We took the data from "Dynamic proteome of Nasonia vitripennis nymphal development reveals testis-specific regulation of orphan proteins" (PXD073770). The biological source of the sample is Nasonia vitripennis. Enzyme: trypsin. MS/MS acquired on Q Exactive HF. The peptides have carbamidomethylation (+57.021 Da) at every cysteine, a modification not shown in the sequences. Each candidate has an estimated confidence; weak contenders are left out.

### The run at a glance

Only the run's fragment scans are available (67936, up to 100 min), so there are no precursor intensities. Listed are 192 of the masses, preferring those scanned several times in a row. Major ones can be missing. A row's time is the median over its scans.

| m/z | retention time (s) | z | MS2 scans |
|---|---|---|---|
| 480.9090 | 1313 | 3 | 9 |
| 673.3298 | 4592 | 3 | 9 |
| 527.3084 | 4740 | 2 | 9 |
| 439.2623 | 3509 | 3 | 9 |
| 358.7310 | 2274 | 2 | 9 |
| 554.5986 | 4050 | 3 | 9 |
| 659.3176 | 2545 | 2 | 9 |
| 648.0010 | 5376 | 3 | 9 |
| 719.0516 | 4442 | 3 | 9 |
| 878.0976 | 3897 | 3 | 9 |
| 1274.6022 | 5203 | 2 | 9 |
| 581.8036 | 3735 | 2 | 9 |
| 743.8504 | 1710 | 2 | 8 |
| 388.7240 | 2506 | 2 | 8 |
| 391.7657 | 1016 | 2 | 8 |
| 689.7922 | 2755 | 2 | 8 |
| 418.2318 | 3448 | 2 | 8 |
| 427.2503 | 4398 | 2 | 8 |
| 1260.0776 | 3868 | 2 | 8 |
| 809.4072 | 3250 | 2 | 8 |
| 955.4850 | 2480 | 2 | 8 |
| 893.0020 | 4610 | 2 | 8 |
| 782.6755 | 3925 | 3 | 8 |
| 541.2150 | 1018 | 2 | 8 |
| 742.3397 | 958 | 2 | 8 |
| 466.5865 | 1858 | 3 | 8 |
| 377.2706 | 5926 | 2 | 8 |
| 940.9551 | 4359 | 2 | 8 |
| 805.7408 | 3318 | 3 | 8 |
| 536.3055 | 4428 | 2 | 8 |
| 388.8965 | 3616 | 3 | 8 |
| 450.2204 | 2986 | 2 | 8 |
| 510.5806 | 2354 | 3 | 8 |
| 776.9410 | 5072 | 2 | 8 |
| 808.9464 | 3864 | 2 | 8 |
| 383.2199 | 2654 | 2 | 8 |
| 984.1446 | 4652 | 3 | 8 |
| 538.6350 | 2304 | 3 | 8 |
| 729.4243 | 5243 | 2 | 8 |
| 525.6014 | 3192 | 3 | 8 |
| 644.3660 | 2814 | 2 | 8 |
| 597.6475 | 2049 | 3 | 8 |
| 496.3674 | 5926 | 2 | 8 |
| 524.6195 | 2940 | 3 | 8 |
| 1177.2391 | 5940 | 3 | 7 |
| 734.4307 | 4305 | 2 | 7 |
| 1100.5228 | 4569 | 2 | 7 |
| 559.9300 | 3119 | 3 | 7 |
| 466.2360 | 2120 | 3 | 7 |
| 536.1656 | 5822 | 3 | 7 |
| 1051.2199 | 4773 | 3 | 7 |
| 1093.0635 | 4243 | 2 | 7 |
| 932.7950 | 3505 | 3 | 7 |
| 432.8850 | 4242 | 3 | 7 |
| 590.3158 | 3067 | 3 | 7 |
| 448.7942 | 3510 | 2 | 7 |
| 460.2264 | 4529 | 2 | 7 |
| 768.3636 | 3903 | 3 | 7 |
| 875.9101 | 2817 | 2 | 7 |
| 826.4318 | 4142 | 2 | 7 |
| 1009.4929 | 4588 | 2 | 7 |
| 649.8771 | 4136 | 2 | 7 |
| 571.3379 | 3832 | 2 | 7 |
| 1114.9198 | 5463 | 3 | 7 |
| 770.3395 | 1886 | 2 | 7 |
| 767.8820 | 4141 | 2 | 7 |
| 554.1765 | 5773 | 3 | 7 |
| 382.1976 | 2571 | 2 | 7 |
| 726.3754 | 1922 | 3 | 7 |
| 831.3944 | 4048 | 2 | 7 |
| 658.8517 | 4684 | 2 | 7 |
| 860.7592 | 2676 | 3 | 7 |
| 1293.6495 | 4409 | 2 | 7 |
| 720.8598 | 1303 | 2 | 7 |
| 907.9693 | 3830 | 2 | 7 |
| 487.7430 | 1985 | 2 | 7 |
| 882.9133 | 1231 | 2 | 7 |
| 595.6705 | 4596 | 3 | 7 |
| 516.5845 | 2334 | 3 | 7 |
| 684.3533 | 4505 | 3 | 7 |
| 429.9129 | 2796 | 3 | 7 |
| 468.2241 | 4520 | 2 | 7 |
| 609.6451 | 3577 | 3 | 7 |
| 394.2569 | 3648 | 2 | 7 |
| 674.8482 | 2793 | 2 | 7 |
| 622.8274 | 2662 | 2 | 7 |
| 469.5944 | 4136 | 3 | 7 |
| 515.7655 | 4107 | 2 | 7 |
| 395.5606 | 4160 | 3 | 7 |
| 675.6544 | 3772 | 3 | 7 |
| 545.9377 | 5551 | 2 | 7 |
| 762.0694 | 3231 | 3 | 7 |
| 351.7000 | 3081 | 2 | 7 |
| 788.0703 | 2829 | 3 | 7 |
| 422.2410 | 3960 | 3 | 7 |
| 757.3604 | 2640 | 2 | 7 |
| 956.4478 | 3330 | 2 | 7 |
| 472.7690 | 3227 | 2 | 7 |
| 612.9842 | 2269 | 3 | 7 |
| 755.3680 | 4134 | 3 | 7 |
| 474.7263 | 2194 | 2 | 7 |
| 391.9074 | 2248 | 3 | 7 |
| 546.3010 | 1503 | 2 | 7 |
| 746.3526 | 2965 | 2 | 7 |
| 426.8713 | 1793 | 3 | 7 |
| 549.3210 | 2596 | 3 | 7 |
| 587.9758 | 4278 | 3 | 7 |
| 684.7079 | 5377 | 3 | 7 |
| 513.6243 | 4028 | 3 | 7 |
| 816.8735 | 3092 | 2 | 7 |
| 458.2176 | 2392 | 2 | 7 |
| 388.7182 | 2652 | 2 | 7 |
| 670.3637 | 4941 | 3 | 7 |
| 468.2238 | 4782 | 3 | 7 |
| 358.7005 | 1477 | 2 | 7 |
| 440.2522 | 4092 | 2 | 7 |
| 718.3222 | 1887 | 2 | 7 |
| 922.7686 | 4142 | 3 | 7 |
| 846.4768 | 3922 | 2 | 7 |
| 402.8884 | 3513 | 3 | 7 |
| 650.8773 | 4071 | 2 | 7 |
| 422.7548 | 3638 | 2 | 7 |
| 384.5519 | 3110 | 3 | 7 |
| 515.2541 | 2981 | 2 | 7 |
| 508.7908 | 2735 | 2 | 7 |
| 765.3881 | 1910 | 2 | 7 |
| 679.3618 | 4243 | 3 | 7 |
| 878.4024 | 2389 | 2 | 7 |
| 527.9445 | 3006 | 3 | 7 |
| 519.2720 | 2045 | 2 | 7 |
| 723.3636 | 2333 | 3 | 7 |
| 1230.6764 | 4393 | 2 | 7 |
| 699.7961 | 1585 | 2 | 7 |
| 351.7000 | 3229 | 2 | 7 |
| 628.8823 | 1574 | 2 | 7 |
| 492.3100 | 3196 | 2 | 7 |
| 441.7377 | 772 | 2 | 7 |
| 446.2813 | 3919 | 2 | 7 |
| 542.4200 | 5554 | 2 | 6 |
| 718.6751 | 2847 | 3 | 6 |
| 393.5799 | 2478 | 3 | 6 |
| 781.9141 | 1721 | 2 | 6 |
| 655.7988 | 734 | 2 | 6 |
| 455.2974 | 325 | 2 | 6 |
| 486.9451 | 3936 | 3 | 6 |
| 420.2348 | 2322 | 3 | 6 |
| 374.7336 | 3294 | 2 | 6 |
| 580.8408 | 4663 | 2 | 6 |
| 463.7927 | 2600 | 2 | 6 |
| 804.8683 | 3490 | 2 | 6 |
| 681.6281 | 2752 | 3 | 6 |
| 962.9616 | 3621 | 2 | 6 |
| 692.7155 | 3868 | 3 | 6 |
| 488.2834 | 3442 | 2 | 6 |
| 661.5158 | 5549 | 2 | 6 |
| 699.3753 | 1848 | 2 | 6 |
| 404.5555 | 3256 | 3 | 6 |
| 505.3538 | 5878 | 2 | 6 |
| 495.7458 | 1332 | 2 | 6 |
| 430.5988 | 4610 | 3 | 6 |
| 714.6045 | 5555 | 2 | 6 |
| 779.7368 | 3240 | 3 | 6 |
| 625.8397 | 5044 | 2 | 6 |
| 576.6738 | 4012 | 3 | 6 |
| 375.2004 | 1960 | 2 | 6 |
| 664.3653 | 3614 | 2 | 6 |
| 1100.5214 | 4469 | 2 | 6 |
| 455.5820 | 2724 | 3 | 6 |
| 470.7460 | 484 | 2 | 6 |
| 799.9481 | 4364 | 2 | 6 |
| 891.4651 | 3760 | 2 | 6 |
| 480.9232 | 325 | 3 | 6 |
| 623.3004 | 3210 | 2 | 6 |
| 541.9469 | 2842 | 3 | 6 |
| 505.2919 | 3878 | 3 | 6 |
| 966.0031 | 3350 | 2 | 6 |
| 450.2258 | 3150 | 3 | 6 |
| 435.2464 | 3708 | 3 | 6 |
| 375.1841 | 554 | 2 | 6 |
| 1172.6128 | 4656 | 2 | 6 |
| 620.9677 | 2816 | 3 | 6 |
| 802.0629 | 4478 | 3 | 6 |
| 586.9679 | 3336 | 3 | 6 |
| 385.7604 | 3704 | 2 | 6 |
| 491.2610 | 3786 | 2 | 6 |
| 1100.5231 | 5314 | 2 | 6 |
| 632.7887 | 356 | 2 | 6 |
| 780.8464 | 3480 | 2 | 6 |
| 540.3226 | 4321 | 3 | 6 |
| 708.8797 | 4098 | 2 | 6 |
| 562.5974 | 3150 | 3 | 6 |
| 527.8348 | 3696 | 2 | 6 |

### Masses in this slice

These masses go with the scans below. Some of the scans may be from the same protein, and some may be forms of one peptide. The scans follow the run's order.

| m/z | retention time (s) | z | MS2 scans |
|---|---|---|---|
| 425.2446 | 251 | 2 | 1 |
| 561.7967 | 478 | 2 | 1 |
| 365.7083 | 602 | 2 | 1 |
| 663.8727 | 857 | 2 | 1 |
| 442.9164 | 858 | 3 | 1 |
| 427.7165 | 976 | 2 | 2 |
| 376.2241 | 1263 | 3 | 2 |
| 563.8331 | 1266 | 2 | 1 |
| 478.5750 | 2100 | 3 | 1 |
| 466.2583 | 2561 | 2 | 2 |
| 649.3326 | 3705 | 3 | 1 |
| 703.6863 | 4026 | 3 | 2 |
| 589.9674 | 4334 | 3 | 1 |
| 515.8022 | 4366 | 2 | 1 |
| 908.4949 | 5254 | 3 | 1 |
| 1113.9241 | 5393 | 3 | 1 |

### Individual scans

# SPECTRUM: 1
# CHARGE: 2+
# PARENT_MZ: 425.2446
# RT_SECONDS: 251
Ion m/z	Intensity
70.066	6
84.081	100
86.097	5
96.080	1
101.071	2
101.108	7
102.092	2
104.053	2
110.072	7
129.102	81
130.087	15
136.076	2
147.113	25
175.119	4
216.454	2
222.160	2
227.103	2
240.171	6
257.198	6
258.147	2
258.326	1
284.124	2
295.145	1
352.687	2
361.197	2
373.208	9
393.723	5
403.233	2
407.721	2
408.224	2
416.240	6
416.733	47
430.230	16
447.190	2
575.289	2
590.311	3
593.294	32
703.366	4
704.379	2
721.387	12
Top candidate: KKYGPEK
Certainty: 99%
Other candidates: none
Source protein: Adenosylhomocysteinase (A0A7M6UV94)
Labelled peaks: 70.066 is imm P, 84.081 is imm K-NH3, 101.108 is a1, 129.102 is y1-H2O, 130.087 is y1-NH3, 136.076 is imm Y, 147.113 is y1, 227.103 is internal PE, 240.171 is b2-NH3, 257.198 is b2, 258.147 is y2-H2O, 284.124 is internal GPE, 352.687 is y6-NH3 2+, 361.197 is y6 2+, 373.208 is y3, 403.233 is b3-NH3, 416.240 is precursor-H2O 2+, 416.733 is precursor-NH3 2+, 430.230 is y4, 447.190 is internal YGPE, 593.294 is y5, 721.387 is y6

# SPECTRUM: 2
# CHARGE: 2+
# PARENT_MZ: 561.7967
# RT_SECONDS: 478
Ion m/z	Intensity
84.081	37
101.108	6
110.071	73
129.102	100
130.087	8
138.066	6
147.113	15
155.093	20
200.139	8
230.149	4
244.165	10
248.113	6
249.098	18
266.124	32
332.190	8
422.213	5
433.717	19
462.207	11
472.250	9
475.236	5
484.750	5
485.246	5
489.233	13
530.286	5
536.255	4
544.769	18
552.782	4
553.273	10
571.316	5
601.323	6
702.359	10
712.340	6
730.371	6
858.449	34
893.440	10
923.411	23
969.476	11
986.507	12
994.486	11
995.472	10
Top candidate: KTYETQQPK
Certainty: 90%
Other candidates: none
Source protein: C2H2-type domain-containing protein (100679365, A0A7M7GCC8)
Labelled peaks: 84.081 is imm K-NH3, 101.108 is a1, 129.102 is y1-H2O, 130.087 is y1-NH3, 147.113 is y1, 230.149 is b2, 244.165 is y2, 489.233 is y8-NH3 2+, 552.782 is precursor-H2O 2+, 553.273 is precursor-NH3 2+, 601.323 is y5, 730.371 is y6, 893.440 is y7, 994.486 is y8

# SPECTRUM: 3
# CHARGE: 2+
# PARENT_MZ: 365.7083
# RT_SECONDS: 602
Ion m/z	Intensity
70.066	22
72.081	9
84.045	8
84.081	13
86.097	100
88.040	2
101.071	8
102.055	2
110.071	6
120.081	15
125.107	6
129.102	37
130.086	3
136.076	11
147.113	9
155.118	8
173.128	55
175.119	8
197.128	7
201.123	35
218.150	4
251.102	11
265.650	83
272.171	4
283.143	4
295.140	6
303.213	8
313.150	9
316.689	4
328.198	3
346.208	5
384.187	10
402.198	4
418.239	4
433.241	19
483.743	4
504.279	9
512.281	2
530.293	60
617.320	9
Top candidate: LSPSQAK
Certainty: 99%
Other candidates: none
Source protein: Adenosylhomocysteinase (A0A7M6UV94)
Labelled peaks: 70.066 is imm P, 84.045 is imm Q-NH3, 84.081 is imm K-NH3, 86.097 is imm L/I, 101.071 is imm Q, 129.102 is y1-H2O, 130.086 is y1-NH3, 147.113 is y1, 173.128 is a2, 201.123 is b2, 218.150 is y2, 265.650 is y5 2+, 295.140 is internal PSQ-H2O, 313.150 is internal PSQ, 328.198 is y3-H2O, 346.208 is y3, 384.187 is internal PSQA, 433.241 is y4, 512.281 is y5-H2O, 530.293 is y5, 617.320 is y6

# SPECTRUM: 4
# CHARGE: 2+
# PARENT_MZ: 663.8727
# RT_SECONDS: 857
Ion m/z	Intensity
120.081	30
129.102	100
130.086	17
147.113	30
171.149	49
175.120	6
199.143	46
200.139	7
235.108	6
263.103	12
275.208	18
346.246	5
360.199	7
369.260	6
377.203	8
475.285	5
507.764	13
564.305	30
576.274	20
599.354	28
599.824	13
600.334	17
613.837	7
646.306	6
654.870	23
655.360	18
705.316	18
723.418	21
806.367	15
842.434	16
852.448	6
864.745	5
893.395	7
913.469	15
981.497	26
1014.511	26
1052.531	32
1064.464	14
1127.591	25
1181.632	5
Top candidate: RVIPAADEEAKK
Certainty: 98%
Other candidates: none
Source protein: RRM domain-containing protein (100122364, A0A7M7R079)
Labelled peaks: 129.102 is y1-H2O, 130.086 is y1-NH3, 147.113 is y1, 275.208 is y2, 346.246 is y3, 369.260 is b3, 475.285 is y4, 654.870 is precursor-H2O 2+, 655.360 is precursor-NH3 2+, 723.418 is b7, 852.448 is b8, 981.497 is b9, 1052.531 is b10
Likely co-fragmented peptide: FDGNSTESEQGR (2+, m/z 663.78): 175.120 is y1, 263.103 is b2, 360.199 is y3, 576.274 is y5, 705.316 is y6, 806.367 is y7, 893.395 is y8, 1064.464 is y10

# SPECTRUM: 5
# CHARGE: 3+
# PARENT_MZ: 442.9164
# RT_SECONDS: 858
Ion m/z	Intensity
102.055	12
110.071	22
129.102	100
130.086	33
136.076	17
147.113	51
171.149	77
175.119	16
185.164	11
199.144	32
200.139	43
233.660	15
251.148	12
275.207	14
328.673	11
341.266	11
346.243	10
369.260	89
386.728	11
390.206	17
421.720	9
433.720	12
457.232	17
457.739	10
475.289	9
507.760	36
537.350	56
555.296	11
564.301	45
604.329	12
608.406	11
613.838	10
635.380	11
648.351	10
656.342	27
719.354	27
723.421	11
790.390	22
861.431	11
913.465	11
The same neutral mass as scan 4, in a different charge state and at about the same time. The peaks in common include scan 4's b3, y1, y2, y3 and y4.
Top candidate: RVIPAADEEAKK
Certainty: 99%
Other candidates: none
Source protein: RRM domain-containing protein (100122364, A0A7M7R079)
Labelled peaks: 102.055 is imm E, 129.102 is y1-H2O, 130.086 is y1-NH3, 147.113 is y1, 233.660 is b4 2+, 275.207 is y2, 341.266 is a3, 346.243 is y3, 369.260 is b3, 475.289 is y4, 537.350 is b5, 604.329 is y5, 719.354 is y6, 790.390 is y7, 861.431 is y8

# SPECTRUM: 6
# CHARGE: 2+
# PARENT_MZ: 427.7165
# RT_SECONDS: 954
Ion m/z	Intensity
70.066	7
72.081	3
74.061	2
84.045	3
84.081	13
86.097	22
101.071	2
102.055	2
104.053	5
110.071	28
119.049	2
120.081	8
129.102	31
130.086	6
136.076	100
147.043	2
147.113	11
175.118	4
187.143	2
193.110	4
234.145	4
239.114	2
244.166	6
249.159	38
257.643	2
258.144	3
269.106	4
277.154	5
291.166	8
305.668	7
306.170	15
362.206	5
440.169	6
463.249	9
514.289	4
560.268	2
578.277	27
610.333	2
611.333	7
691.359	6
Top candidate: YLDTAGSK
Certainty: 99%
Other candidates: none
Source protein: W2 domain-containing protein (100115368, A0A7M7LUF7)
Labelled peaks: 74.061 is imm T, 84.081 is imm K-NH3, 86.097 is imm L/I, 129.102 is y1-H2O, 130.086 is y1-NH3, 136.076 is imm Y, 147.113 is y1, 234.145 is y2, 249.159 is a2, 277.154 is b2, 291.166 is y3, 362.206 is y4, 463.249 is y5, 560.268 is y6-H2O, 578.277 is y6, 691.359 is y7

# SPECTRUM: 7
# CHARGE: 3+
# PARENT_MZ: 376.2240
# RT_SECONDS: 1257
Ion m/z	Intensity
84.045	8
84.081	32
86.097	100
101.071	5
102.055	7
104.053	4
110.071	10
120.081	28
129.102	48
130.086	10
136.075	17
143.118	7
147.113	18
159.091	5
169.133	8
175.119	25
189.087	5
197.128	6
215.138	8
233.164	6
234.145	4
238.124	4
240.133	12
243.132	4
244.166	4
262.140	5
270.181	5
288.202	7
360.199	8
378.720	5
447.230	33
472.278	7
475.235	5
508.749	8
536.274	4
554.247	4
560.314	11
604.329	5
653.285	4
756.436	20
Top candidate: IEKPVLSGQR
Certainty: 99%
Other candidates: none
Source protein: W2 domain-containing protein (100115368, A0A7M7LUF7)
Labelled peaks: 84.045 is imm E-H2O, 84.081 is imm K-NH3, 86.097 is imm L/I, 101.071 is imm Q, 102.055 is imm E, 169.133 is internal PV-CO, 175.119 is y1, 197.128 is internal PV, 215.138 is a2, 243.132 is b2, 360.199 is y3, 378.720 is y7 2+, 447.230 is y4, 560.314 is y5, 756.436 is y7

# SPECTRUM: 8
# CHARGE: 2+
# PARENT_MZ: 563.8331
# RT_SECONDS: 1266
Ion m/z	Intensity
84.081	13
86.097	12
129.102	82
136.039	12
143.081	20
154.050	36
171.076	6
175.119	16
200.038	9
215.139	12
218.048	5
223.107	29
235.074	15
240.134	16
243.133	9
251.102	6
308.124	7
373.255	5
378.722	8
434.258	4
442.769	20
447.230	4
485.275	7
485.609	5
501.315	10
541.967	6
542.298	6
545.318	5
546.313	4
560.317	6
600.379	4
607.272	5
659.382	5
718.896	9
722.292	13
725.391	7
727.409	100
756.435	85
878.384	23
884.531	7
The same neutral mass as scan 7, in a different charge state and at about the same time. The peaks in common include that scan's b2, y1, y4, y5, y7 and y7 2+.
Top candidate: IEKPVLSGQR
Certainty: 99%
Other candidates: none
Source protein: W2 domain-containing protein (100115368, A0A7M7LUF7)
Labelled peaks: 84.081 is imm K-NH3, 86.097 is imm L/I, 175.119 is y1, 215.139 is a2, 243.133 is b2, 378.722 is y7 2+, 434.258 is y8-NH3 2+, 442.769 is y8 2+, 447.230 is y4, 542.298 is y5-H2O, 560.317 is y5, 659.382 is y6, 756.435 is y7, 884.531 is y8
Likely co-fragmented peptide: SYGVDESESR (2+, m/z 564.74): 251.102 is b2, 308.124 is b3, 607.272 is y5, 722.292 is y6, 878.384 is y8

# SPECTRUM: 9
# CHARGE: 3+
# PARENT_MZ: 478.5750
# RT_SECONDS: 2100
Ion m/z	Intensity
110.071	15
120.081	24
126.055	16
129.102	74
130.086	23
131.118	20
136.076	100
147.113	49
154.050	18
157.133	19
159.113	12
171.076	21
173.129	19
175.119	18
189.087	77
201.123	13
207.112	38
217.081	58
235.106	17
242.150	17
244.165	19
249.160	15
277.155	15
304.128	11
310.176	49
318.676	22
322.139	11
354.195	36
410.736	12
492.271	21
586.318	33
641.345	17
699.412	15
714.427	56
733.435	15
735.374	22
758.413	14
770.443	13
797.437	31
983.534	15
Top candidate: SEAYSVGVHM[+15.9949]LPK
Certainty: 99%
Other candidates: none
Source protein: Adenosylhomocysteinase (A0A7M6UV94)
Labelled peaks: 110.071 is imm H, 129.102 is y1-H2O, 130.086 is y1-NH3, 136.076 is imm Y, 147.113 is y1, 189.087 is a2, 217.081 is b2, 244.165 is y2, 304.128 is internal AYS-H2O, 322.139 is internal AYS, 492.271 is y9 2+, 641.345 is y5, 733.435 is y7-CH4SO, 797.437 is y7, 983.534 is y9

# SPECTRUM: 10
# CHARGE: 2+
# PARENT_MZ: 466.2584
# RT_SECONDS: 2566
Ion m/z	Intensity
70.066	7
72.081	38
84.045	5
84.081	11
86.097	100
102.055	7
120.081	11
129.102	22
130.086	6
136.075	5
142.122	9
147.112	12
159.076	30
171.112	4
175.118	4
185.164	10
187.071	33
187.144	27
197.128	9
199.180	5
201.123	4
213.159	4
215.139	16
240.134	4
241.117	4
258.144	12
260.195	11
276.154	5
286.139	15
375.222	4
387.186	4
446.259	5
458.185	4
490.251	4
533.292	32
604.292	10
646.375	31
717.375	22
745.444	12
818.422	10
Top candidate: DAVISGLEK
Certainty: 99%
Other candidates: none
Source protein: W2 domain-containing protein (100115368, A0A7M7LUF7)
Labelled peaks: 72.081 is imm V, 84.045 is imm E-H2O, 84.081 is imm K-NH3, 86.097 is imm L/I, 102.055 is imm E, 129.102 is y1-H2O, 130.086 is y1-NH3, 147.112 is y1, 159.076 is a2, 171.112 is internal AV, 185.164 is internal VI-CO, 187.071 is b2, 201.123 is internal IS, 213.159 is internal VI, 258.144 is a3, 276.154 is y2, 286.139 is b3, 387.186 is internal SGLE, 446.259 is y4, 533.292 is y5, 646.375 is y6, 745.444 is y7

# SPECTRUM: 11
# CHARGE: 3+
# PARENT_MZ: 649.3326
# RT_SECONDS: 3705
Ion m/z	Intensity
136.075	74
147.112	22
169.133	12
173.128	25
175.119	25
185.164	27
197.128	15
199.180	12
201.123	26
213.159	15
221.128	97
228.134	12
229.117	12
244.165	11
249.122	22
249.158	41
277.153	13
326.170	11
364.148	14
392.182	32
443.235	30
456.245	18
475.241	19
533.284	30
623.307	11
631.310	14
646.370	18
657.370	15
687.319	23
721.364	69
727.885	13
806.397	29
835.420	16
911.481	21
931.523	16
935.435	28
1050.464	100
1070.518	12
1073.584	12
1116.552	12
Top candidate: YLDIPVEGPFKPDHYR
Certainty: 99%
Other candidates: none
Source protein: Adenosylhomocysteinase (A0A7M6UV94)
Labelled peaks: 136.075 is imm Y, 175.119 is y1, 249.158 is a2, 277.153 is b2, 326.170 is internal DIP, 392.182 is b3, 475.241 is y3, 623.307 is y10 2+, 687.319 is y5, 721.364 is y12 2+, 835.420 is y14 2+, 1116.552 is y9
Likely co-fragmented peptide: TFDECITWAR (2+, m/z 649.80): 249.122 is b2, 364.148 is b3, 533.284 is y4, 646.370 is y5, 806.397 is y6, 935.435 is y7, 1050.464 is y8

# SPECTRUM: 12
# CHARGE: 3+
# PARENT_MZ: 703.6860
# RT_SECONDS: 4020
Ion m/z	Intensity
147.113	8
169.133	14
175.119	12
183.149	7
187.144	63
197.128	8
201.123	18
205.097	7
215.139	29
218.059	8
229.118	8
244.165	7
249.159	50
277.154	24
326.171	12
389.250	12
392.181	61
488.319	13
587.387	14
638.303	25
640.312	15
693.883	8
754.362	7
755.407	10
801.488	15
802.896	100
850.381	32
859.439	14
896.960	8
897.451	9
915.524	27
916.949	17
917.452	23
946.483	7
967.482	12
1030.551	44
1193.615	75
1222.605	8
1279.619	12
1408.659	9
Compared with scan 11, this peptide measures about 163.06 Da heavier. The peaks in common include that scan's b2 and b3. Moved by the same mass, divided by the ion's charge: that scan's y3 to 638.303 (y4 here), y5 to 850.381 (y6 here), y9 to 1279.619 (y10 here), y12 2+ to 802.896 (y13 2+ here), y14 2+ to 916.949 (y15 2+ here).
Top candidate: YLDIPVEGPFKPDHYRY
Certainty: 99%
Other candidates: none
Source protein: Adenosylhomocysteinase (A0A7M6UV94)
Labelled peaks: 169.133 is internal PV-CO, 197.128 is internal PV, 201.123 is internal LD-CO, 229.118 is internal LD, 249.159 is a2, 277.154 is b2, 326.171 is internal DIP, 392.181 is b3, 638.303 is y4, 640.312 is y10 2+, 754.362 is y12 2+, 802.896 is y13 2+, 850.381 is y6, 859.439 is y14 2+, 916.949 is y15 2+, 917.452 is y15 2+ M+1, 1222.605 is y9, 1279.619 is y10, 1408.659 is y11
Likely co-fragmented peptide: TLYDNVDVVTIR (2+, m/z 704.38): 175.119 is y1, 215.139 is b2, 389.250 is y3, 488.319 is y4, 587.387 is y5, 915.524 is y8, 1030.551 is y9, 1193.615 is y10

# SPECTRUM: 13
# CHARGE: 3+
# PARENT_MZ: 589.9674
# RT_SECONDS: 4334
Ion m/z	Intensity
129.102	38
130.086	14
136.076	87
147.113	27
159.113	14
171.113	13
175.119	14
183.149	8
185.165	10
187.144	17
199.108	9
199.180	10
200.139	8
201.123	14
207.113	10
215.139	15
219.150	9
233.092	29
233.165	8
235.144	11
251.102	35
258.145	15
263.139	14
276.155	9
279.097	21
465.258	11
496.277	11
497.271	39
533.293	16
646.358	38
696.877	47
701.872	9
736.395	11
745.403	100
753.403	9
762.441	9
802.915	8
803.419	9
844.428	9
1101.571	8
Relative to scan 10, this peptide measures about 836.38 Da heavier. Shared peaks include scan 10's y1, y2 and y5.
Top candidate: YDPTGFRDAVISGLEK
Certainty: 90%
Other candidates: none
Source protein: W2 domain-containing protein (100115368, A0A7M7LUF7)
Labelled peaks: 129.102 is y1-H2O, 130.086 is y1-NH3, 136.076 is imm Y, 147.113 is y1, 171.113 is internal AV, 199.108 is internal PT, 201.123 is internal IS, 251.102 is a2, 258.145 is y2-H2O, 276.155 is y2, 279.097 is b2, 497.271 is y14 3+, 533.293 is y5, 646.358 is y12 2+, 696.877 is y13 2+, 736.395 is y14-H2O 2+, 745.403 is y14 2+, 802.915 is y15 2+, 803.419 is y15 2+ M+1

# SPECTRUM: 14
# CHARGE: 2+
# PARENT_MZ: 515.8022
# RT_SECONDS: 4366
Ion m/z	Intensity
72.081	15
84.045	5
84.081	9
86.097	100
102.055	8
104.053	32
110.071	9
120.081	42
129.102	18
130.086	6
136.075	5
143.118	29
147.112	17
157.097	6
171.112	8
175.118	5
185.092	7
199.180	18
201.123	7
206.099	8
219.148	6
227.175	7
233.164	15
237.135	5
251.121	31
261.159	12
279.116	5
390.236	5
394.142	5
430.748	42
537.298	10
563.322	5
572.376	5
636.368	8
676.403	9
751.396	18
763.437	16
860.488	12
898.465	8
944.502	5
Top candidate: GLPSLMTALK
Certainty: 99%
Other candidates: none
Source protein: W2 domain-containing protein (100115368, A0A7M7LUF7)
Labelled peaks: 84.081 is imm K-NH3, 86.097 is imm L/I, 104.053 is imm M, 129.102 is y1-H2O, 130.086 is y1-NH3, 143.118 is a2, 147.112 is y1, 157.097 is internal PS-CO, 171.112 is b2, 185.092 is internal PS, 201.123 is internal SL, 430.748 is y8 2+, 563.322 is y5, 676.403 is y6, 763.437 is y7, 860.488 is y8
Likely co-fragmented peptide: MFDVFGSVK (2+, m/z 515.26): 279.116 is b2, 390.236 is y4, 394.142 is b3, 537.298 is y5, 636.368 is y6, 751.396 is y7, 898.465 is y8

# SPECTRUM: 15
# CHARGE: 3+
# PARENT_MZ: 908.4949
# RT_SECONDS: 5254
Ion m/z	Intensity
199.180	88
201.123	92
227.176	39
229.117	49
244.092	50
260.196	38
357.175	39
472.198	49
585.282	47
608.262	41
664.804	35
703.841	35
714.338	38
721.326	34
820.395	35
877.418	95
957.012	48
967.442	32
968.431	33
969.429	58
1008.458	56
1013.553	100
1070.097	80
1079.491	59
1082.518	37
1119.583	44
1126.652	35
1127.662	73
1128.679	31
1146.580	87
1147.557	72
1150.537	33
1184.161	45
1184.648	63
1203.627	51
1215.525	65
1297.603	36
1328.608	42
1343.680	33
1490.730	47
Top candidate: DLQDLLLDDLADQKPIKDIVSDLK
Certainty: 90%
Other candidates: none
Source protein: W2 domain-containing protein (100115368, A0A7M7LUF7)
Labelled peaks: 201.123 is a2, 229.117 is b2, 260.196 is y2, 357.175 is b3, 472.198 is b4, 585.282 is b5, 957.012 is y17 2+, 1013.553 is y18 2+, 1070.097 is y19 2+, 1127.662 is y10, 1184.161 is y21 2+
Likely co-fragmented peptide: SVLDSHEDNFAIVFAAMGVNMETAR (3+, m/z 908.76): 721.326 is y6, 820.395 is y7, 877.418 is y8, 1008.458 is y9, 1079.491 is y10, 1215.525 is b11, 1297.603 is y12, 1328.608 is b12

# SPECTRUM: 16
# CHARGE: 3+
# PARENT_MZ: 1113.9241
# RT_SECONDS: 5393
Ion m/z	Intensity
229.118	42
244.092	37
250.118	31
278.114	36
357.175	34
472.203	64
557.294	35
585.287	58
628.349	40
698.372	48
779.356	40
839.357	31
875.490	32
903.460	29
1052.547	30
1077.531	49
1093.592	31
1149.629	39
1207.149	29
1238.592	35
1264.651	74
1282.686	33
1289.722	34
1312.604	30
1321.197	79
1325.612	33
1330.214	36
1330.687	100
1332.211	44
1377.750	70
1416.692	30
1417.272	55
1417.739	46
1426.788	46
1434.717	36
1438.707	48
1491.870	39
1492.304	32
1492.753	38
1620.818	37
Top candidate: DLQDLLLDDLADQKPIKDIVSDLKEMAQR isolated at M+1
Certainty: 90%
Other candidates: none
Source protein: W2 domain-containing protein (100115368, A0A7M7LUF7)
Labelled peaks: 229.118 is b2, 357.175 is b3, 472.203 is b4, 557.294 is a5, 585.287 is b5, 698.372 is b6, 875.490 is y7, 1077.531 is y9, 1149.629 is y20 2+, 1207.149 is y21 2+, 1264.651 is y22 2+, 1321.197 is y23 2+, 1377.750 is y24 2+, 1417.739 is b25 2+

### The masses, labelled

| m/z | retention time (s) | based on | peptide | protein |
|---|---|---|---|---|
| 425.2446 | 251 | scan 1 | KKYGPEK | Adenosylhomocysteinase (A0A7M6UV94) |
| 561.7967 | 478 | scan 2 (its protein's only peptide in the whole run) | KTYETQQPK | C2H2-type domain-containing protein (A0A7M7GCC8) (rests on one peptide) |
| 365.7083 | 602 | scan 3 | LSPSQAK | Adenosylhomocysteinase (A0A7M6UV94) |
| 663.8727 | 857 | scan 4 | RVIPAADEEAKK | RRM domain-containing protein (A0A7M7R079) |
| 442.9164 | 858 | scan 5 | RVIPAADEEAKK | RRM domain-containing protein (A0A7M7R079) |
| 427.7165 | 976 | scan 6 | YLDTAGSK | W2 domain-containing protein (A0A7M7LUF7) |
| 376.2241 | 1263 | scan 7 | IEKPVLSGQR | W2 domain-containing protein (A0A7M7LUF7) |
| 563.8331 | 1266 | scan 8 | IEKPVLSGQR | W2 domain-containing protein (A0A7M7LUF7) |
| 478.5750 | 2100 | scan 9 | SEAYSVGVHM[+15.9949]LPK | Adenosylhomocysteinase (A0A7M6UV94) |
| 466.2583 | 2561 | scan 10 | DAVISGLEK | W2 domain-containing protein (A0A7M7LUF7) |
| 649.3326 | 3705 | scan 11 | YLDIPVEGPFKPDHYR | Adenosylhomocysteinase (A0A7M6UV94) |
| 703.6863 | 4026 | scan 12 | YLDIPVEGPFKPDHYRY | Adenosylhomocysteinase (A0A7M6UV94) |
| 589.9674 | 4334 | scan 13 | YDPTGFRDAVISGLEK | W2 domain-containing protein (A0A7M7LUF7) |
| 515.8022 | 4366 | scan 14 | GLPSLMTALK | W2 domain-containing protein (A0A7M7LUF7) |
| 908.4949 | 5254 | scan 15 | DLQDLLLDDLADQKPIKDIVSDLK | W2 domain-containing protein (A0A7M7LUF7) |
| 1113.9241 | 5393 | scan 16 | DLQDLLLDDLADQKPIKDIVSDLKEMAQR isolated at M+1 | W2 domain-containing protein (A0A7M7LUF7) |

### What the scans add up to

- Scans 1, 3, 9, 11 and 12: 5 peptides of Adenosylhomocysteinase (A0A7M6UV94). These scans cover residues 37-43, 377-389 and 410-433 of its 433 residues.
- Scans 6, 7, 8, 10, 13, 14, 15 and 16: 7 peptides of W2 domain-containing protein (100115368, A0A7M7LUF7). These scans cover residues 5-14, 26-41, 52-59, 200-209 and 258-286 of its 420 residues.